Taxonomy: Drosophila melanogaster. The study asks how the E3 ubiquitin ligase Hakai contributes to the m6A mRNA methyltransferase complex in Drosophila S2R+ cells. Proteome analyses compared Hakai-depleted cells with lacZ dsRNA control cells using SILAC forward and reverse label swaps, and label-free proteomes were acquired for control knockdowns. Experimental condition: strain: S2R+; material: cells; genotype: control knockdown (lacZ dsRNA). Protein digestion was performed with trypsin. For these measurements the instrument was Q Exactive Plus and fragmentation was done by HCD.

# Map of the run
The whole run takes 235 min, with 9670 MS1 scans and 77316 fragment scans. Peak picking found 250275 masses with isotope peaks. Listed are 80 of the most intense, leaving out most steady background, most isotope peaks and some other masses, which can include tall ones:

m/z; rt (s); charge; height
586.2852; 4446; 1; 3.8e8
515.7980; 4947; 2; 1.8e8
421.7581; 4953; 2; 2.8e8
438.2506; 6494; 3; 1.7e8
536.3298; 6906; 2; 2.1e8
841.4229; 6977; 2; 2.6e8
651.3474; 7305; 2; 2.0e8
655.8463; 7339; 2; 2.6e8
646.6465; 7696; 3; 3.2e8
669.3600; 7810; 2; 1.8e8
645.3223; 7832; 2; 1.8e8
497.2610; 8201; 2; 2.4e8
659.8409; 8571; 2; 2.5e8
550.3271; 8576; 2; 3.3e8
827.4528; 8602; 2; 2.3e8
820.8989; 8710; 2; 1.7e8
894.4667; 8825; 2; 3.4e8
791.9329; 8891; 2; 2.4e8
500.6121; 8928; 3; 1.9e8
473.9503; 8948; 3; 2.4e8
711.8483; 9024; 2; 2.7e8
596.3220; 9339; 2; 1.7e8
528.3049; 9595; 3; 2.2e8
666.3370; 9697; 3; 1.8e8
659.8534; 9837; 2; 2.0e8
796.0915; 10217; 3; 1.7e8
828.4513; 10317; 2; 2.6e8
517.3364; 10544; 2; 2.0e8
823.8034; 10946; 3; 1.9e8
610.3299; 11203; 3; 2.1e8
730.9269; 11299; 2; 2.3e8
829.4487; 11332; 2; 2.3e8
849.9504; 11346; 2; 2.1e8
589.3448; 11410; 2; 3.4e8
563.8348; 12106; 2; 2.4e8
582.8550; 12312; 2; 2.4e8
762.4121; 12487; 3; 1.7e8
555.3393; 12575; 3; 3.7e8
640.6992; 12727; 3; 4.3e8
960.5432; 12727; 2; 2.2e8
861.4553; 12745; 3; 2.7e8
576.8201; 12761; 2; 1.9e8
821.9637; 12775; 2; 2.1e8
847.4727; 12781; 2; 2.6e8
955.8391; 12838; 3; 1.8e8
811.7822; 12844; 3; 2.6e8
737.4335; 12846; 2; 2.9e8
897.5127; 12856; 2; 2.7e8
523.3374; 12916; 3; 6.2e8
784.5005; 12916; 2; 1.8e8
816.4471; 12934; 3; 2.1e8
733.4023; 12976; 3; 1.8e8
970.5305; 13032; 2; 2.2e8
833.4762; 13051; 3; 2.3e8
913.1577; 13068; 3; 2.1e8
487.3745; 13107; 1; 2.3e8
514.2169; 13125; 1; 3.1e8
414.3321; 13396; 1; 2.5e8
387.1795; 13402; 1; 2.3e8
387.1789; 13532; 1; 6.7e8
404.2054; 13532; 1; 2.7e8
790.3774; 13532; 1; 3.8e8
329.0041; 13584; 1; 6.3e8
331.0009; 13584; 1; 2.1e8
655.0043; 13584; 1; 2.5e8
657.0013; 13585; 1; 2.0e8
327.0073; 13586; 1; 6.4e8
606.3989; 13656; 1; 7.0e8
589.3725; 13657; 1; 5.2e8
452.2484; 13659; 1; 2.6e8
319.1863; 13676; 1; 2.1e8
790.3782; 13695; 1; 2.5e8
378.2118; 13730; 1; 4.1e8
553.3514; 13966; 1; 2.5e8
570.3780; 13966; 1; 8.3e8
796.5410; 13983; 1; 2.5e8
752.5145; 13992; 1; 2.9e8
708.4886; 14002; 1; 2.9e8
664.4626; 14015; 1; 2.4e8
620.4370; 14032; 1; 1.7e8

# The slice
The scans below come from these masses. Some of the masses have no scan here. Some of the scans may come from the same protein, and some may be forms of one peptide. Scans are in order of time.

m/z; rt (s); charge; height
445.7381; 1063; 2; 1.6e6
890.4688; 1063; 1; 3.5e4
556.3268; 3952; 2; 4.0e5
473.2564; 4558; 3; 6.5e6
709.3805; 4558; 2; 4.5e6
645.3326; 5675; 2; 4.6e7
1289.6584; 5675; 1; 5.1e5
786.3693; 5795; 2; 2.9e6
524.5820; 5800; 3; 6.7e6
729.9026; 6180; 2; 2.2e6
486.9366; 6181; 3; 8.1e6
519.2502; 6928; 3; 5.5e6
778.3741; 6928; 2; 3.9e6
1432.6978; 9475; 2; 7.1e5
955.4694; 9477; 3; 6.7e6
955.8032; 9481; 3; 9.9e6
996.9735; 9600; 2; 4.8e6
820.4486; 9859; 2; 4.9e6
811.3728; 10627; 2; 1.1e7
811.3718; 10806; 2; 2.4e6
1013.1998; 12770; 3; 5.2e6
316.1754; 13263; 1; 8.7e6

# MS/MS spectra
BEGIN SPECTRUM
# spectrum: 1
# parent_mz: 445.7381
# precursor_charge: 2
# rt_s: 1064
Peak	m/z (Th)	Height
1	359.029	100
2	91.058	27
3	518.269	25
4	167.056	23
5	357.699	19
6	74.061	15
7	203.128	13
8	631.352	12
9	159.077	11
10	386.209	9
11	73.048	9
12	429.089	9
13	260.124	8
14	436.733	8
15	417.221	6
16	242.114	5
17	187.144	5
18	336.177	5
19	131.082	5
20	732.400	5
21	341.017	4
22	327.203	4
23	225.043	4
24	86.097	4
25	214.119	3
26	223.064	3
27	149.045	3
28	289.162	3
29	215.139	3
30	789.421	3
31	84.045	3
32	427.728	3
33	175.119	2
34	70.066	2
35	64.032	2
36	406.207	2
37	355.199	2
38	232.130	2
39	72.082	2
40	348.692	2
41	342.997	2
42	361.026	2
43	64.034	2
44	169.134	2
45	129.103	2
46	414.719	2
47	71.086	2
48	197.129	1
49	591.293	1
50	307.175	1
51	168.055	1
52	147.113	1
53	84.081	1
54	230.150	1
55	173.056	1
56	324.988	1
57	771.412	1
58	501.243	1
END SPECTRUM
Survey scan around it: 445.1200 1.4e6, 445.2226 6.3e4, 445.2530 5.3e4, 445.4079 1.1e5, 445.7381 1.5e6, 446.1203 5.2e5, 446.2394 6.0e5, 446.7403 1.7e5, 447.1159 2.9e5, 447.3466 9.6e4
Ion assignments: 175.12 (y1), 289.16 (y2), 417.22 (y3), 518.27 (y4), 631.35 (y5), 732.40 (y6), 789.42 (y7), 159.08 (b2), 260.12 (b3), 501.24 (y4-NH3), 307.18 (y5-H2O 2+), 357.70 (y6-H2O 2+), 771.41 (y7-H2O), 386.21 (y7-H2O 2+), 242.11 (b3-H2O), 355.20 (b4-H2O), 74.06 (a1), 131.08 (a2), 232.13 (a3), 436.73 (prec-H2O 2+), 84.05 (immonium Q-NH3), 86.10 (immonium L/I)
Best match: TGTLTQNR
P(correct): 99%

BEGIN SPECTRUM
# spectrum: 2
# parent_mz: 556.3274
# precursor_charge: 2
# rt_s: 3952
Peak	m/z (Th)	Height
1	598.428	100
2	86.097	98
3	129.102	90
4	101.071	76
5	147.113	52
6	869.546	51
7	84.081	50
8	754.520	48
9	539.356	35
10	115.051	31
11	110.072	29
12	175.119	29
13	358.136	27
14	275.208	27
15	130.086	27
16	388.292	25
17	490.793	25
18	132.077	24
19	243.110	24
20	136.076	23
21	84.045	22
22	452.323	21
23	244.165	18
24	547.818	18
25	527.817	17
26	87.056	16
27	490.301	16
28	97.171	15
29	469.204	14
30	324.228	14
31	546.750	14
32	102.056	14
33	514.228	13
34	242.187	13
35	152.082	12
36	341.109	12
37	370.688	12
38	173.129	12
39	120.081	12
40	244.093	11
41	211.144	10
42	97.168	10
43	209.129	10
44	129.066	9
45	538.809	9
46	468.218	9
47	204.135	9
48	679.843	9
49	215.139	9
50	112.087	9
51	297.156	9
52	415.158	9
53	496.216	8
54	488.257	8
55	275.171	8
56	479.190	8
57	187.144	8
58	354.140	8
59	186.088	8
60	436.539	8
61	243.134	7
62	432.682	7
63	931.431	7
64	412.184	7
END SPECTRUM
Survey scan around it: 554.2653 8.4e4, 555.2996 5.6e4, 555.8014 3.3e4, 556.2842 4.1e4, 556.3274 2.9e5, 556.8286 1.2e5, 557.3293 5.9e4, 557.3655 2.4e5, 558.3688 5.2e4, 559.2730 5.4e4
Ion assignments: 147.11 (y1), 275.21 (y2), 388.29 (y3), 598.43 (y5), 754.52 (y7), 869.55 (y8), 527.82 (y10 2+), 115.05 (b2), 243.11 (b3), 358.14 (b4), 415.16 (b5), 514.23 (b6), 129.10 (y1-H2O), 130.09 (y1-NH3), 490.30 (y9-H2O 2+), 490.79 (y9-NH3 2+), 341.11 (b4-NH3), 496.22 (b6-H2O), 87.06 (a2), 547.82 (prec-NH3 2+), 186.09 (int GQ), 211.14 (int PI), 242.19 (int LK), 244.09 (int QD), 324.23 (int PIL), 452.32 (int PILK), 84.05 (immonium Q-NH3), 84.08 (immonium K-NH3), 86.10 (immonium L/I), 101.07 (immonium Q)
Best match: GGQDGVPILKK
P(correct): 99%

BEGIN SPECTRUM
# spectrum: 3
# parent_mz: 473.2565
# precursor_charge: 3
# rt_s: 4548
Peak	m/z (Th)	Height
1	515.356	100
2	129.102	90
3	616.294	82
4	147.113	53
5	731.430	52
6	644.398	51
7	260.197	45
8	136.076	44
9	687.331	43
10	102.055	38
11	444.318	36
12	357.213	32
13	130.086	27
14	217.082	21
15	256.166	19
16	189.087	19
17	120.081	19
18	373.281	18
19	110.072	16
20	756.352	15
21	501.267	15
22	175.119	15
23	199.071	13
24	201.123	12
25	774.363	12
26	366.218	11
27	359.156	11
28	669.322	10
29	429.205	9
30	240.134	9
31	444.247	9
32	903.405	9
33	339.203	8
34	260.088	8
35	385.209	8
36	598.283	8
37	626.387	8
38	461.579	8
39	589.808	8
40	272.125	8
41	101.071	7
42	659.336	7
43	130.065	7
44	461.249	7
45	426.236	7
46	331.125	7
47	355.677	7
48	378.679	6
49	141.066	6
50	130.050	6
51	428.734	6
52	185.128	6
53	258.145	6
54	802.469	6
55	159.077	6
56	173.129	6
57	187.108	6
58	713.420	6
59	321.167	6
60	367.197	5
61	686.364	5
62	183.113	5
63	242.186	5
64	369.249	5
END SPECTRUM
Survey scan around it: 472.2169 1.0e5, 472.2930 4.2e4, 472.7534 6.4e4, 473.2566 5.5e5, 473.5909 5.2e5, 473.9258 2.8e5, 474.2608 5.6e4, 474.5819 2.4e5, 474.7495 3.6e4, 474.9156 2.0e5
Ion assignments: 147.11 (y1), 260.20 (y2), 373.28 (y3), 444.32 (y4), 515.36 (y5), 644.40 (y6), 731.43 (y7), 366.22 (y7 2+), 802.47 (y8), 258.15 (b2), 357.21 (b3), 444.25 (b4), 501.27 (b5), 616.29 (b6), 687.33 (b7), 774.36 (b8), 903.41 (b9), 129.10 (y1-H2O), 130.09 (y1-NH3), 242.19 (y2-H2O), 626.39 (y6-H2O), 713.42 (y7-H2O), 240.13 (b2-H2O), 339.20 (b3-H2O), 426.24 (b4-H2O), 598.28 (b6-H2O), 669.32 (b7-H2O), 756.35 (b8-H2O), 378.68 (b8-H2O 2+), 659.34 (a7), 141.07 (int AS-H2O), 159.08 (int AS), 185.13 (int AL), 187.11 (int VS), 189.09 (int SE-CO), 199.07 (int SE-H2O), 217.08 (int SE), 256.17 (int AAL), 260.09 (int SGD), 272.13 (int EAA), 331.13 (int SGDA), 359.16 (int VSGD), 369.25 (int AALL), 385.21 (int EAAL), 102.06 (immonium E)
Best match: KEVSGDASEAALLK
P(correct): 99%

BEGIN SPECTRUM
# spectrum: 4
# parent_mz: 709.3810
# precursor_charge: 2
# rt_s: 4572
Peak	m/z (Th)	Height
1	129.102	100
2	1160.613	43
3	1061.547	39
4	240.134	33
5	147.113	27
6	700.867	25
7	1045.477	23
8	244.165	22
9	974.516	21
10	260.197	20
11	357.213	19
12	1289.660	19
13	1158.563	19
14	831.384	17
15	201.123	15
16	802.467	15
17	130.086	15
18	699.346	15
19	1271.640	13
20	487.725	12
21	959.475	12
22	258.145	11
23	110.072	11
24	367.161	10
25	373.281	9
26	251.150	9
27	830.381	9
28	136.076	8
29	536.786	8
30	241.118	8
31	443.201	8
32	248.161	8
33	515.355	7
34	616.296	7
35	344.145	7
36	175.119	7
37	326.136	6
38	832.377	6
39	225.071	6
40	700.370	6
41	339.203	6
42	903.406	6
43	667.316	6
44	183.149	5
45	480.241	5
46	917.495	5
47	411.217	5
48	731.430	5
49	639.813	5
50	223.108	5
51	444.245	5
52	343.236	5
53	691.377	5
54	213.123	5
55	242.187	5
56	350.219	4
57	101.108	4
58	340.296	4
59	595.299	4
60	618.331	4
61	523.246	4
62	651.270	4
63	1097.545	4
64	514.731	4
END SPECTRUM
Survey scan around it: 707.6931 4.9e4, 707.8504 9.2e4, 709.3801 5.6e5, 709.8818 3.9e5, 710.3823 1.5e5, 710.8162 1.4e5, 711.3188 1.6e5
Same neutral mass as scan 3, at another charge and at about the same time. Recurring here: that scan's b6, b9, y1, y2, y3, y5, y7 and y8.
Ion assignments: 147.11 (y1), 260.20 (y2), 373.28 (y3), 515.36 (y5), 731.43 (y7), 802.47 (y8), 917.50 (y9), 974.52 (y10), 1061.55 (y11), 1160.61 (y12), 1289.66 (y13), 258.15 (b2), 357.21 (b3), 444.25 (b4), 616.30 (b6), 903.41 (b9), 487.73 (b10 2+), 1045.48 (b11), 523.25 (b11 2+), 1158.56 (b12), 1271.64 (b13), 129.10 (y1-H2O), 130.09 (y1-NH3), 242.19 (y2-H2O), 240.13 (b2-H2O), 241.12 (b2-NH3), 339.20 (b3-H2O), 443.20 (b9-H2O 2+), 514.73 (b11-NH3 2+), 101.11 (a1), 700.37 (prec-H2O 2+), 700.87 (prec-NH3 2+)
Best match: KEVSGDASEAALLK
P(correct): 99%

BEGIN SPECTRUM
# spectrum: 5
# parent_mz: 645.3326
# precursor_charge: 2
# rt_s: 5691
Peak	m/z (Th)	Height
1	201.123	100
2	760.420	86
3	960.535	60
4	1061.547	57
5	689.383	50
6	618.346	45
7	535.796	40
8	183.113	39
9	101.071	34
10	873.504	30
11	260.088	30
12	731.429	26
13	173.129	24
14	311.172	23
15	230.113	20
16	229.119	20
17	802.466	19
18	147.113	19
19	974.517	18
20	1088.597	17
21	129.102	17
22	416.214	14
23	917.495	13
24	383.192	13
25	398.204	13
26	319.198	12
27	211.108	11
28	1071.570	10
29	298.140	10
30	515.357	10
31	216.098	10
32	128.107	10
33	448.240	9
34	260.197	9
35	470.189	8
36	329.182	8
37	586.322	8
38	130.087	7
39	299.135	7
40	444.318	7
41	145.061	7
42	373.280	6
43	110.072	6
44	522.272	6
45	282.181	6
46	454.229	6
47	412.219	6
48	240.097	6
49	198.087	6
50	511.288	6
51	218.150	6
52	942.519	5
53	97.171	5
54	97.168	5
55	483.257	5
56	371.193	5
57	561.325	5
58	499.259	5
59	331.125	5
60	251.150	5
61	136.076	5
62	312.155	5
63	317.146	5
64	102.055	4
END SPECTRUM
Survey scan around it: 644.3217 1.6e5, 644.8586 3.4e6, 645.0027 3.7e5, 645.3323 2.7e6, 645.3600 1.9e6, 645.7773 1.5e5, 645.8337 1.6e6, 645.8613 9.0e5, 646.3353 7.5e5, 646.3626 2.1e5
Compared with scan 4, this peptide measures about 128.10 Da lighter. Recurring here: that scan's y2, y3, y5, y7, y8, y9, y10 and y11. Moved by the same mass: scan 4's b3 to 229.12 (b2 here).
Ion assignments: 147.11 (y1), 260.20 (y2), 373.28 (y3), 444.32 (y4), 515.36 (y5), 731.43 (y7), 802.47 (y8), 917.50 (y9), 974.52 (y10), 1061.55 (y11), 229.12 (b2), 129.10 (y1-H2O), 130.09 (y1-NH3), 522.27 (y11-H2O 2+), 211.11 (b2-H2O), 298.14 (b3-H2O), 470.19 (b5-H2O), 102.06 (a1), 201.12 (a2), 260.09 (int SGD), 331.13 (int SGDA)
Best match: EVSGDASEAALLK
P(correct): 99%
Another precursor seems to contribute: VTQSLAAGLETAK (2+, m/z 644.86): 218.15 (y2), 319.20 (y3), 329.18 (b3), 416.21 (b4), 448.24 (y4), 561.33 (y5), 618.35 (y6), 689.38 (y7), 760.42 (y8), 873.50 (y9), 960.54 (y10), 1071.57 (b11), 1088.60 (y11)

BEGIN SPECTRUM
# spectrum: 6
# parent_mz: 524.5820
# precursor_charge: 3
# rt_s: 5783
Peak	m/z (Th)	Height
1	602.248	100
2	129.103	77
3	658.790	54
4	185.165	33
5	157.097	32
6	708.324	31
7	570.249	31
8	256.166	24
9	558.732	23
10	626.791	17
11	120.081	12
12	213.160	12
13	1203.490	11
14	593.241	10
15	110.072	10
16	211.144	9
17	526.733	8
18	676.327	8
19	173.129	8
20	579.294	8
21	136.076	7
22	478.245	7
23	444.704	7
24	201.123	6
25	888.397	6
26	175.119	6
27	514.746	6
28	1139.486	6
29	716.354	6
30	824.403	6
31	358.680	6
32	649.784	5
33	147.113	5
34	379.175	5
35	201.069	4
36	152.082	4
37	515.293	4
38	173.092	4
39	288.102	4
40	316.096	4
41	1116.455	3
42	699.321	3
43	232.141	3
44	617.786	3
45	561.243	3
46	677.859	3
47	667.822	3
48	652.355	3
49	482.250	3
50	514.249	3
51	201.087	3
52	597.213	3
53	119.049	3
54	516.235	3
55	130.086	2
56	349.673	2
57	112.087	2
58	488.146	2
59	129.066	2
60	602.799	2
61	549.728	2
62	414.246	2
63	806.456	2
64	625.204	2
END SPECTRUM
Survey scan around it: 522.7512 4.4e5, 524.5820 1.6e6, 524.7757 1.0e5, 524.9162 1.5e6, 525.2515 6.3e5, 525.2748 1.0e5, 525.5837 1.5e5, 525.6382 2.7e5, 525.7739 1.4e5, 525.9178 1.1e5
Ion assignments: 175.12 (y1), 232.14 (y2), 379.18 (y3), 478.25 (y4), 579.29 (y5), 716.35 (y6), 358.68 (y6 2+), 888.40 (y8), 444.70 (y8 2+), 1116.46 (y9), 558.73 (y9 2+), 1203.49 (y10), 602.25 (y10 2+), 658.79 (y11 2+), 708.32 (y12 2+), 157.10 (b2), 256.17 (b3), 699.32 (b13 2+), 414.25 (y4-CH4SO), 515.29 (y5-CH4SO), 652.36 (y6-CH4SO), 349.67 (y6-H2O 2+), 824.40 (y8-CH4SO), 526.73 (y9-CH4SO 2+), 549.73 (y9-H2O 2+), 1139.49 (y10-CH4SO), 570.25 (y10-CH4SO 2+), 593.24 (y10-H2O 2+), 626.79 (y11-CH4SO 2+), 649.78 (y11-H2O 2+), 676.33 (y12-CH4SO 2+), 129.10 (a2), 173.13 (int IS-CO), 185.17 (int VI-CO), 201.12 (int IS), 213.16 (int VI), 288.10 (int SC[+125.0477]-CO), 316.10 (int SC[+125.0477]), 488.15 (int SC[+125.0477]GD), 110.07 (immonium H), 112.09 (immonium R-NH3)
Best match: GVVISC[+125.0477]GDHTVM[+15.9949]GR
P(correct): 99%

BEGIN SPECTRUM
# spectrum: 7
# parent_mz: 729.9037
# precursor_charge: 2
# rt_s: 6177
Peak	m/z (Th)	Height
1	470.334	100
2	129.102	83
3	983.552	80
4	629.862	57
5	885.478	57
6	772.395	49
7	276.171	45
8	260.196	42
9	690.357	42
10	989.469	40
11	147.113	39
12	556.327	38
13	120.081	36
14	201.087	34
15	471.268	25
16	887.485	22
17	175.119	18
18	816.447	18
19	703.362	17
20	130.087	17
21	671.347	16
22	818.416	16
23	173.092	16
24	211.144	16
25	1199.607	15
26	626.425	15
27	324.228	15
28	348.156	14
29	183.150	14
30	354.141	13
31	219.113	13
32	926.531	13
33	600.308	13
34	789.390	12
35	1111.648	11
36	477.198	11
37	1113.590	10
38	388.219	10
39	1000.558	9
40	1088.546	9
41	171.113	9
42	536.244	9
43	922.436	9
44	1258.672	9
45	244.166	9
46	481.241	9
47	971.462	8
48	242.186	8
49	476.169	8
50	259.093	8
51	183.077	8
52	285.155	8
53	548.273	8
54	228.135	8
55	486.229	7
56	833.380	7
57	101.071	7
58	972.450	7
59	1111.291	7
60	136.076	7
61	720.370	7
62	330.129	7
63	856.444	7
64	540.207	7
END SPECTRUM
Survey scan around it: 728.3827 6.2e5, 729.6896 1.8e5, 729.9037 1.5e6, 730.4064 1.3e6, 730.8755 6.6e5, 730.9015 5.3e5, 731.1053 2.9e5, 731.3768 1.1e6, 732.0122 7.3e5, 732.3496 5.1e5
Ion assignments: 147.11 (y1), 260.20 (y2), 470.33 (y4), 626.43 (y6), 926.53 (y9), 983.55 (y10), 1111.65 (y11), 556.33 (y11 2+), 629.86 (y12 2+), 201.09 (b2), 348.16 (b3), 833.38 (b8), 989.47 (b10), 1199.61 (b12), 600.31 (b12 2+), 129.10 (y1-H2O), 130.09 (y1-NH3), 242.19 (y2-H2O), 183.08 (b2-H2O), 971.46 (b10-H2O), 972.45 (b10-NH3), 486.23 (b10-H2O 2+), 173.09 (a2), 183.15 (int PI-CO), 211.14 (int PI), 276.17 (int FK), 324.23 (int PIL), 101.07 (immonium Q), 120.08 (immonium F)
Best match: AEFKGGQDGVPILK
P(correct): 99%
Another precursor seems to contribute: FAEEVITAEPAQR (2+, m/z 730.87): 175.12 (y1), 219.11 (b2), 471.27 (y4), 477.20 (b4), 671.35 (y6), 772.40 (y7), 885.48 (y8), 1113.59 (y10)

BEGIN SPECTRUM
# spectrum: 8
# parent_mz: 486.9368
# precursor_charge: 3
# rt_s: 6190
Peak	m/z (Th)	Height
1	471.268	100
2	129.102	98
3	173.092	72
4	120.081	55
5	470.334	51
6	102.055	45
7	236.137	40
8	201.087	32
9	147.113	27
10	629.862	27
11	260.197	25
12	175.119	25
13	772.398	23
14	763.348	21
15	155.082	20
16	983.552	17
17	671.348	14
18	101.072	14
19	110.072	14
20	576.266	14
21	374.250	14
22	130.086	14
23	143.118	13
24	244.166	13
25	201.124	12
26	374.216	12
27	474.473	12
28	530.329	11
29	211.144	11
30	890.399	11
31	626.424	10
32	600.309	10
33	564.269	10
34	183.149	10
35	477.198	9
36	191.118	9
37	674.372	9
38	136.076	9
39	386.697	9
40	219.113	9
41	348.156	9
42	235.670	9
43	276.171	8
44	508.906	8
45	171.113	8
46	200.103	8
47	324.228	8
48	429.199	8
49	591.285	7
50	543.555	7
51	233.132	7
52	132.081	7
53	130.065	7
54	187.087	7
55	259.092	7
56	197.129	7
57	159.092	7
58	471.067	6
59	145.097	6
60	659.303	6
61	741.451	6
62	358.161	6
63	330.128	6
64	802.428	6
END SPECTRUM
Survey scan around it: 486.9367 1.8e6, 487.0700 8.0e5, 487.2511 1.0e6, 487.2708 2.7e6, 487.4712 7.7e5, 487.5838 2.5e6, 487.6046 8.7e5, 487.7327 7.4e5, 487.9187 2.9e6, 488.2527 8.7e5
Same neutral mass as scan 7, at another charge and at about the same time. Shared peaks include that scan's b3, b12 2+, y1, y2, y4, y6, y10 and y12 2+.
Ion assignments: 147.11 (y1), 260.20 (y2), 470.33 (y4), 235.67 (y4 2+), 626.42 (y6), 741.45 (y7), 983.55 (y10), 629.86 (y12 2+), 201.09 (b2), 348.16 (b3), 890.40 (b9), 600.31 (b12 2+), 129.10 (y1-H2O), 130.09 (y1-NH3), 173.09 (a2), 324.23 (int PIL), 101.07 (immonium Q), 102.06 (immonium E), 120.08 (immonium F)
Best match: AEFKGGQDGVPILK
P(correct): 99%
Another precursor seems to contribute: FAEEVITAEPAQR (3+, m/z 487.58): 175.12 (y1), 219.11 (b2), 374.22 (y3), 471.27 (y4), 477.20 (b4), 576.27 (b5), 671.35 (y6), 772.40 (y7)

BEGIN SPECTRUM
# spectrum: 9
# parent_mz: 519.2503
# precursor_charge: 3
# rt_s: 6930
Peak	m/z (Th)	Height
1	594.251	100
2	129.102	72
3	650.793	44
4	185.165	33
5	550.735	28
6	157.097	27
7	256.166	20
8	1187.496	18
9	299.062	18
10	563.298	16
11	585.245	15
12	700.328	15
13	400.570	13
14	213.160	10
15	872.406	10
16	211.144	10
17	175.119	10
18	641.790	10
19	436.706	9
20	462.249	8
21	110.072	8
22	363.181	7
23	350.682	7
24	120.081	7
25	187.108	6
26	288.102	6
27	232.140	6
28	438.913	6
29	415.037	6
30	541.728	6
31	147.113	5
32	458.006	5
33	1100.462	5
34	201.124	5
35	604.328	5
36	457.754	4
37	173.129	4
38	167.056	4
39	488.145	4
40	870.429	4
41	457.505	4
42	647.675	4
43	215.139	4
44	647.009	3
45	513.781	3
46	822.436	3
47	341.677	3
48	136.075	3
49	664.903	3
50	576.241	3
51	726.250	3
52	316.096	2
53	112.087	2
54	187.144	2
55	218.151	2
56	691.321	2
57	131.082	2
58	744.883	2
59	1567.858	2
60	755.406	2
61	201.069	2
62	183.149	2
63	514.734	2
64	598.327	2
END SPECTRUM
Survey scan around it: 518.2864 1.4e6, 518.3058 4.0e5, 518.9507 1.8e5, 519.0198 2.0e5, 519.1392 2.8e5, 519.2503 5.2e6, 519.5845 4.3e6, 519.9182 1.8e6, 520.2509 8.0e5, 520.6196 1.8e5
Against scan 6, the neutral mass is about 16.00 Da lighter. Recurring here: that scan's b2, b3, y1 and y2. Shifted by that mass, divided by the ion's charge: scan 6's b13 2+ to 691.32, y3 to 363.18, y4 to 462.25, y5 to 563.30, y6 2+ to 350.68.
Ion assignments: 175.12 (y1), 232.14 (y2), 363.18 (y3), 462.25 (y4), 563.30 (y5), 350.68 (y6 2+), 872.41 (y8), 436.71 (y8 2+), 1100.46 (y9), 550.74 (y9 2+), 1187.50 (y10), 594.25 (y10 2+), 650.79 (y11 2+), 700.33 (y12 2+), 157.10 (b2), 256.17 (b3), 691.32 (b13 2+), 341.68 (y6-H2O 2+), 541.73 (y9-H2O 2+), 585.25 (y10-H2O 2+), 641.79 (y11-H2O 2+), 129.10 (a2), 173.13 (int IS-CO), 185.17 (int VI-CO), 201.12 (int IS), 213.16 (int VI), 288.10 (int SC[+125.0477]-CO), 316.10 (int SC[+125.0477]), 488.15 (int SC[+125.0477]GD), 110.07 (immonium H), 112.09 (immonium R-NH3)
Best match: GVVISC[+125.0477]GDHTVMGR
P(correct): 99%

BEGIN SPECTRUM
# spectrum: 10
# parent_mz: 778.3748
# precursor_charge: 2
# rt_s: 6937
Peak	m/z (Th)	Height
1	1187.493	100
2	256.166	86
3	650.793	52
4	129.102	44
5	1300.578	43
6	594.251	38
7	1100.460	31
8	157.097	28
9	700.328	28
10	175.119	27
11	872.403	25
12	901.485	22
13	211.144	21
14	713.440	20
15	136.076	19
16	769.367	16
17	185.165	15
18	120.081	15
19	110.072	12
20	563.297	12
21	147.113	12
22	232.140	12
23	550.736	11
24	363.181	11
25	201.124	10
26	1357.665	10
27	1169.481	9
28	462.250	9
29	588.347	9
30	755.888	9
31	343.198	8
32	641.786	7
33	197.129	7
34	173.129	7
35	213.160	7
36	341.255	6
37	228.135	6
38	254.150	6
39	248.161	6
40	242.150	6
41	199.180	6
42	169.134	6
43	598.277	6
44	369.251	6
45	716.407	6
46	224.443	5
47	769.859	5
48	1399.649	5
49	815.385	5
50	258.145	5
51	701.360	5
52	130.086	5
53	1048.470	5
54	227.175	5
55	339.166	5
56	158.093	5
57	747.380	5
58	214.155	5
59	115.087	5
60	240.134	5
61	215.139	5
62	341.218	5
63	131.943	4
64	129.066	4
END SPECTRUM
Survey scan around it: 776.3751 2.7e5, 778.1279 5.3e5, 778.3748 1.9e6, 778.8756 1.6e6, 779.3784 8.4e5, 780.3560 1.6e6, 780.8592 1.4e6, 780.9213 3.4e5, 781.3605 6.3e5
Same neutral mass as scan 9, at another charge and at about the same time. The peaks in common include that scan's y5, y8, y9, y9 2+, y10, y10 2+, y11 2+ and y12 2+.
Ion assignments: 175.12 (y1), 232.14 (y2), 363.18 (y3), 462.25 (y4), 563.30 (y5), 815.39 (y7), 872.40 (y8), 1100.46 (y9), 550.74 (y9 2+), 1187.49 (y10), 594.25 (y10 2+), 1300.58 (y11), 650.79 (y11 2+), 1399.65 (y12), 700.33 (y12 2+), 157.10 (b2), 256.17 (b3), 369.25 (b4), 158.09 (y1-NH3), 1169.48 (y10-H2O), 641.79 (y11-H2O 2+), 129.10 (a2), 341.26 (a4), 769.37 (prec-H2O 2+), 769.86 (prec-NH3 2+), 173.13 (int IS-CO), 185.17 (int VI-CO), 201.12 (int IS), 213.16 (int VI), 110.07 (immonium H)
Best match: GVVISC[+125.0477]GDHTVMGR
P(correct): 99%

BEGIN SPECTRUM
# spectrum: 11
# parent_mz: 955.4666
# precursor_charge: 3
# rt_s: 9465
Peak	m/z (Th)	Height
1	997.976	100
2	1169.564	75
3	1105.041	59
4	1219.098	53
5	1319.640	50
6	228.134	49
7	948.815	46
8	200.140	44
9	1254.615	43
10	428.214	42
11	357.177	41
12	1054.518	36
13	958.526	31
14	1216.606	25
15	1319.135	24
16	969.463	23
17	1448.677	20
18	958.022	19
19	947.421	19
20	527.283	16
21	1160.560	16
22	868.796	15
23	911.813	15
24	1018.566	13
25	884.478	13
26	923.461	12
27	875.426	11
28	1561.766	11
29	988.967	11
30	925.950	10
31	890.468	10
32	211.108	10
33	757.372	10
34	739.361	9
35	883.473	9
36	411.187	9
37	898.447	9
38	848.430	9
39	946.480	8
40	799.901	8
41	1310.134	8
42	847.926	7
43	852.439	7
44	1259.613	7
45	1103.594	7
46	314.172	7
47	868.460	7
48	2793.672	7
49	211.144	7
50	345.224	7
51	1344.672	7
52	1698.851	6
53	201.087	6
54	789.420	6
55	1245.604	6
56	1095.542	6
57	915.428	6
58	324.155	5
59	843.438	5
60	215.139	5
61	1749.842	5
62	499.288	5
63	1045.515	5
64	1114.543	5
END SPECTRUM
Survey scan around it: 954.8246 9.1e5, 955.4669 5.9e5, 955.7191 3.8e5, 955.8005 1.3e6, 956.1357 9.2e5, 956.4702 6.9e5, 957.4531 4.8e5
Ion assignments: 789.42 (y7), 890.47 (y8), 1018.57 (y9), 1448.68 (y12), 1561.77 (y13), 1749.84 (y15), 875.43 (y15 2+), 925.95 (y16 2+), 969.46 (y17 2+), 997.98 (y18 2+), 1054.52 (y19 2+), 1105.04 (y20 2+), 1169.56 (y21 2+), 1219.10 (y22 2+), 1254.62 (y23 2+), 1319.14 (y24 2+), 228.13 (b2), 357.18 (b3), 428.21 (b4), 527.28 (b5), 757.37 (b7), 988.97 (y18-H2O 2+), 1045.52 (y19-H2O 2+), 1160.56 (y21-H2O 2+), 1245.60 (y23-H2O 2+), 1310.13 (y24-H2O 2+), 211.11 (b2-NH3), 411.19 (b4-NH3), 739.36 (b7-H2O), 852.44 (b8-H2O), 200.14 (a2), 499.29 (a5), 201.09 (int EA), 215.14 (int TL), 314.17 (int LEA), 1319.64 (y24 2+ 13C)
Best match: NLEAVETLGSTSTIC[+125.0477]SDKTGTLTQNR
P(correct): 99%

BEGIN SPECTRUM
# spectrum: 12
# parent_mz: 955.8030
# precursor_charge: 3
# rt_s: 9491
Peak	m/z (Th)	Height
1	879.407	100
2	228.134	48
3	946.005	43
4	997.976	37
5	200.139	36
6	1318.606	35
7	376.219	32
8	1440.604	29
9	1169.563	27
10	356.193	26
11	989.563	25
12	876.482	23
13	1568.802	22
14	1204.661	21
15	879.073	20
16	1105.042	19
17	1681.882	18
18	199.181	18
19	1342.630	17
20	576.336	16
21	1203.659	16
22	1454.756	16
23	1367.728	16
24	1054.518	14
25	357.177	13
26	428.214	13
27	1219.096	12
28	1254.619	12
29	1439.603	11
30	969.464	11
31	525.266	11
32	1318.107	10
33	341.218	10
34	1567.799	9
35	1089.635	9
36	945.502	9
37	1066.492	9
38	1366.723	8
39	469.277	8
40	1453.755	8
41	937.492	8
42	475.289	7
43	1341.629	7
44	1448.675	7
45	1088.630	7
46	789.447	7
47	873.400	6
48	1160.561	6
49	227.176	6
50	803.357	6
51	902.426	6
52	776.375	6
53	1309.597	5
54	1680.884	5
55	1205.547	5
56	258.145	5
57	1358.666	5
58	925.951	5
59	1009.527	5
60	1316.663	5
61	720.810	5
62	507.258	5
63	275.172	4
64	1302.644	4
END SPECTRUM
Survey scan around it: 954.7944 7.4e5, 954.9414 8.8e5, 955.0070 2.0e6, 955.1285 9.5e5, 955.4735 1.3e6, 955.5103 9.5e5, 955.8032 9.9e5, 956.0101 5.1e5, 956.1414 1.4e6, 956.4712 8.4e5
Ion assignments: 1448.68 (y12), 925.95 (y16 2+), 969.46 (y17 2+), 997.98 (y18 2+), 1054.52 (y19 2+), 1105.04 (y20 2+), 1169.56 (y21 2+), 1219.10 (y22 2+), 1254.62 (y23 2+), 228.13 (b2), 357.18 (b3), 428.21 (b4), 1160.56 (y21-H2O 2+), 200.14 (a2), 258.15 (int LGS)
Best match: NLEAVETLGSTSTIC[+125.0477]SDKTGTLTQNR isolated at M+1
P(correct): 90%

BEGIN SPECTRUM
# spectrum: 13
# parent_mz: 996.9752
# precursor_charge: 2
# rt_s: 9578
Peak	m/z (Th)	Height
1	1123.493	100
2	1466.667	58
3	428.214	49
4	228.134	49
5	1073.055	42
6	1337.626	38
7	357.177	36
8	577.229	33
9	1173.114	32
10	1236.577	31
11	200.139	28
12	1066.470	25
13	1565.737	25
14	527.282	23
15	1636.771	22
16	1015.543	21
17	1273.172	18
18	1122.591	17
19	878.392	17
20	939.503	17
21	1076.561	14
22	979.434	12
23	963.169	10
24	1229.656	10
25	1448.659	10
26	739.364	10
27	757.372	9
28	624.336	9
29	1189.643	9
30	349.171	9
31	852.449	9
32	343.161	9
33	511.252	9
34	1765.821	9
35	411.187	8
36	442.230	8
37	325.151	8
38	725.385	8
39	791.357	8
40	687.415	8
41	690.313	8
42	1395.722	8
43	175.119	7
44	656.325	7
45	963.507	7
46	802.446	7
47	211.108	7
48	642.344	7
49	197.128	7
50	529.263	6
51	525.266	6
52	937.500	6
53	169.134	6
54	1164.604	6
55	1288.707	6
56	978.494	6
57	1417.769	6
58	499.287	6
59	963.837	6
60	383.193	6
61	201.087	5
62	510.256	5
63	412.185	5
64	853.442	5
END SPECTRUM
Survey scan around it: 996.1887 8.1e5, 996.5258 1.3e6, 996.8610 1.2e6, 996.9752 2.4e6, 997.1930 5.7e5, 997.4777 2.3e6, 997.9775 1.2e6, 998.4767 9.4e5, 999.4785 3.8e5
Compared with scan 11, the neutral mass is about 871.44 Da lighter. The peaks in common include that scan's b2, b3, b4, b5 and b7. Moved by the same mass: scan 11's y12 to 577.23 (y4 here), y13 to 690.31 (y5 here), y15 to 878.39 (y7 here).
Ion assignments: 349.17 (y3), 577.23 (y4), 690.31 (y5), 791.36 (y6), 878.39 (y7), 979.43 (y8), 1066.47 (y9), 1123.49 (y10), 1236.58 (y11), 1337.63 (y12), 1466.67 (y13), 1565.74 (y14), 1636.77 (y15), 1765.82 (y16), 228.13 (b2), 357.18 (b3), 428.21 (b4), 527.28 (b5), 656.33 (b6), 757.37 (b7), 1448.66 (y13-H2O), 211.11 (b2-NH3), 411.19 (b4-NH3), 510.26 (b5-NH3), 739.36 (b7-H2O), 852.45 (b8-H2O), 200.14 (a2), 499.29 (a5), 201.09 (int EA)
Best match: NLEAVETLGSTSTIC[+125.0477]SDK
P(correct): 99%

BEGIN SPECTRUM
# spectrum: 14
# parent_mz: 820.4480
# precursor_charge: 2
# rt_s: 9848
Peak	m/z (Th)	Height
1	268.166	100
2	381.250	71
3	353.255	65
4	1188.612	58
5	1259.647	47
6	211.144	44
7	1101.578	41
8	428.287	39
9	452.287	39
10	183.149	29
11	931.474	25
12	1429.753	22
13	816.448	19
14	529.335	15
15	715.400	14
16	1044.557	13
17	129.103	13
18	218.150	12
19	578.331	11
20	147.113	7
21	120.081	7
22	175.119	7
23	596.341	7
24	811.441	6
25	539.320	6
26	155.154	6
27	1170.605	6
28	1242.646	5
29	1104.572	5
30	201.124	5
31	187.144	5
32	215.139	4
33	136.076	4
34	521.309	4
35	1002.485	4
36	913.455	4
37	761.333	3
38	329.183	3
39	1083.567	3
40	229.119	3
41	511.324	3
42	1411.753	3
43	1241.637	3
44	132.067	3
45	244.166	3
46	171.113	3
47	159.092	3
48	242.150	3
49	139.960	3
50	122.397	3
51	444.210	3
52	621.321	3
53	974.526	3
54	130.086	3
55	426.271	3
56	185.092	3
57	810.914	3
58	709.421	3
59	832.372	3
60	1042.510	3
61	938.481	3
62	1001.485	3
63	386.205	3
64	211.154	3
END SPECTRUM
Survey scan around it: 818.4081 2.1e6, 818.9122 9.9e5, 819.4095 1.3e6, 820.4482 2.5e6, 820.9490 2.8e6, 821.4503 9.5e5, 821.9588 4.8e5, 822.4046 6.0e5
Ion assignments: 147.11 (y1), 218.15 (y2), 428.29 (y4), 529.34 (y5), 715.40 (y7), 816.45 (y8), 931.47 (y9), 1044.56 (y10), 1101.58 (y11), 1188.61 (y12), 1259.65 (y13), 1429.75 (y15), 211.14 (b2), 268.17 (b3), 381.25 (b4), 452.29 (b5), 539.32 (b6), 596.34 (b7), 709.42 (b8), 129.10 (y1-H2O), 130.09 (y1-NH3), 201.12 (y2-NH3), 511.32 (y5-H2O), 913.46 (y9-H2O), 1083.57 (y11-H2O), 1170.61 (y12-H2O), 1241.64 (y13-H2O), 621.32 (y13-H2O 2+), 1411.75 (y15-H2O), 521.31 (b6-H2O), 578.33 (b7-H2O), 183.15 (a2), 353.26 (a4), 811.44 (prec-H2O 2+), 171.11 (int GL), 229.12 (int LD), 242.15 (int AGL), 329.18 (int GLAS)
Best match: [+26.0157]-IAGLASGLDTGETPIAK
P(correct): 85%
Other possibilities: another sequence or form (prob. 15%)

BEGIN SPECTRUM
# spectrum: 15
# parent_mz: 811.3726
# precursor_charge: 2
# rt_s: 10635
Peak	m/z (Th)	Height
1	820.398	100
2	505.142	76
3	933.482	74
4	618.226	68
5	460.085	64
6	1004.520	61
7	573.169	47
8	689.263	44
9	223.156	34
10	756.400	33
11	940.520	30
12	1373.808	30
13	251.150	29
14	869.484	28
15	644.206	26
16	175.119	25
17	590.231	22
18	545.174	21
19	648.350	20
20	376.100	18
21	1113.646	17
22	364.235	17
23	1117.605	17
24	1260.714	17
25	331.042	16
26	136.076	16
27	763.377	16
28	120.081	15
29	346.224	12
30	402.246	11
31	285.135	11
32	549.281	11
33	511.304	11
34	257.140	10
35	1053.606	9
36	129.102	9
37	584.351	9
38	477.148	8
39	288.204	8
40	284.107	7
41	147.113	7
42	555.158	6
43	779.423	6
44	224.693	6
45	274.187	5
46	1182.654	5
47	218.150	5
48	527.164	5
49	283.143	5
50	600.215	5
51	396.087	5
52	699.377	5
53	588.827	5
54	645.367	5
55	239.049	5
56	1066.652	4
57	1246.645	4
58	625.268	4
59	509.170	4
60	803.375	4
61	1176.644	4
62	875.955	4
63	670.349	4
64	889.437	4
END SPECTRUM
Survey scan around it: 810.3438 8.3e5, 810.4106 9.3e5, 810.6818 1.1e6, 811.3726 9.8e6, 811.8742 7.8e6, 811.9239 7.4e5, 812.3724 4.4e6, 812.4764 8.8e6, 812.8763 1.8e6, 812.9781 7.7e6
Ion assignments: 175.12 (y1), 288.20 (y2), 402.25 (y3), 549.28 (y4), 648.35 (y5), 763.38 (y6), 820.40 (y7), 933.48 (y8), 1004.52 (y9), 1117.61 (y10), 1246.65 (y11), 376.10 (b2), 505.14 (b3), 618.23 (b4), 689.26 (b5), 584.35 (y5-CH4SO), 699.38 (y6-CH4SO), 756.40 (y7-CH4SO), 803.38 (y7-NH3), 869.48 (y8-CH4SO), 940.52 (y9-CH4SO), 1053.61 (y10-CH4SO), 1182.65 (y11-CH4SO), 600.22 (b4-H2O), 625.27 (b5-CH4SO), 477.15 (a3), 590.23 (a4)
Best match: C[+125.0477]M[+15.9949]ELALGDVM[+15.9949]NIR
P(correct): 99%

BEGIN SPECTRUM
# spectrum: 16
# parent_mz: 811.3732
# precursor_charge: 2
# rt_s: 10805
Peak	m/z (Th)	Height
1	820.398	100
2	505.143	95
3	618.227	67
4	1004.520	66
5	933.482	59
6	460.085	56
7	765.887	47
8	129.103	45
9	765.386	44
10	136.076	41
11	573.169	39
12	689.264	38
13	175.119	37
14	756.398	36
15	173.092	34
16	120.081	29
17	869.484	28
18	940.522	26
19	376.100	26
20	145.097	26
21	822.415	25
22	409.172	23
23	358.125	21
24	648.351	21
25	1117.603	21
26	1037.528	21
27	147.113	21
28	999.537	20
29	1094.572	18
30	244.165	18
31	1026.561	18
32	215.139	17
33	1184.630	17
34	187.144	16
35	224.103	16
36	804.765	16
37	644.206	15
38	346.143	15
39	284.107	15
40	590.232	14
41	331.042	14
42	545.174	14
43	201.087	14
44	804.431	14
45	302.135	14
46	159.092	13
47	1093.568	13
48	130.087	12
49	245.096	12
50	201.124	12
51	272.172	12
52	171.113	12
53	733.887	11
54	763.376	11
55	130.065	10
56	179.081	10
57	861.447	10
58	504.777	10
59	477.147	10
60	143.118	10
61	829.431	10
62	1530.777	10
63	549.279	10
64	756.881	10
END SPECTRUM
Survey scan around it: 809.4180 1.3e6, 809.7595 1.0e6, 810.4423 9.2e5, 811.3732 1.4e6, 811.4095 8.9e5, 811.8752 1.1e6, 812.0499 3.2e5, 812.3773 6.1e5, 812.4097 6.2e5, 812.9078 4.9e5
The same precursor as scan 15, but 3 min later. The peaks in common include scan 15's y1, y4, y5, y6, y7, y8, y9 and y10.
Ion assignments: 175.12 (y1), 549.28 (y4), 648.35 (y5), 763.38 (y6), 820.40 (y7), 933.48 (y8), 1004.52 (y9), 1117.60 (y10), 376.10 (b2), 505.14 (b3), 618.23 (b4), 689.26 (b5), 756.40 (y7-CH4SO), 869.48 (y8-CH4SO), 940.52 (y9-CH4SO), 477.15 (a3), 590.23 (a4)
Best match: C[+125.0477]M[+15.9949]ELALGDVM[+15.9949]NIR
P(correct): 99%

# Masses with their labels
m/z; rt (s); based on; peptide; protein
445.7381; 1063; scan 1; TGTLTQNR; Atpalpha
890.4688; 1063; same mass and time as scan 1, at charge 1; TGTLTQNR; Atpalpha
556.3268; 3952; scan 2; GGQDGVPILKK; Atpalpha
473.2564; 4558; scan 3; KEVSGDASEAALLK; Atpalpha
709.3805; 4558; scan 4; KEVSGDASEAALLK; Atpalpha
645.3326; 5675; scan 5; EVSGDASEAALLK; Atpalpha
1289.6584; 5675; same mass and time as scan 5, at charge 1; EVSGDASEAALLK; Atpalpha
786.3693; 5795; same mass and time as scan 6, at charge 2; GVVISC[+125.0477]GDHTVM[+15.9949]GR; Atpalpha
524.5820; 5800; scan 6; GVVISC[+125.0477]GDHTVM[+15.9949]GR; Atpalpha
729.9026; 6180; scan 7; AEFKGGQDGVPILK; Atpalpha
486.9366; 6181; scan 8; AEFKGGQDGVPILK; Atpalpha
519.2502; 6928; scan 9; GVVISC[+125.0477]GDHTVMGR; Atpalpha
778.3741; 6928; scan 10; GVVISC[+125.0477]GDHTVMGR; Atpalpha
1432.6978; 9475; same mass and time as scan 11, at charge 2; NLEAVETLGSTSTIC[+125.0477]SDKTGTLTQNR; Atpalpha
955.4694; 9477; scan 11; NLEAVETLGSTSTIC[+125.0477]SDKTGTLTQNR; Atpalpha
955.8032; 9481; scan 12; NLEAVETLGSTSTIC[+125.0477]SDKTGTLTQNR isolated at M+1; Atpalpha
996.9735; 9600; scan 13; NLEAVETLGSTSTIC[+125.0477]SDK; Atpalpha
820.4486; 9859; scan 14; [+26.0157]-IAGLASGLDTGETPIAK; Atpalpha
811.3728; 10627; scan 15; C[+125.0477]M[+15.9949]ELALGDVM[+15.9949]NIR; Atpalpha
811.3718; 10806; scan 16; C[+125.0477]M[+15.9949]ELALGDVM[+15.9949]NIR; Atpalpha
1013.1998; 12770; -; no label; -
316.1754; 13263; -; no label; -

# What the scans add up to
- Scans 1, 2, 3, 4, 5, 6, 7, 8, 9, 10, 11, 12, 13, 14, 15 and 16: 10 peptides of Sodium/potassium-transporting ATPase subunit alpha (Atpalpha, P13607). These scans cover residues 274-304, 378-403 and 449-489 of its 1041 residues.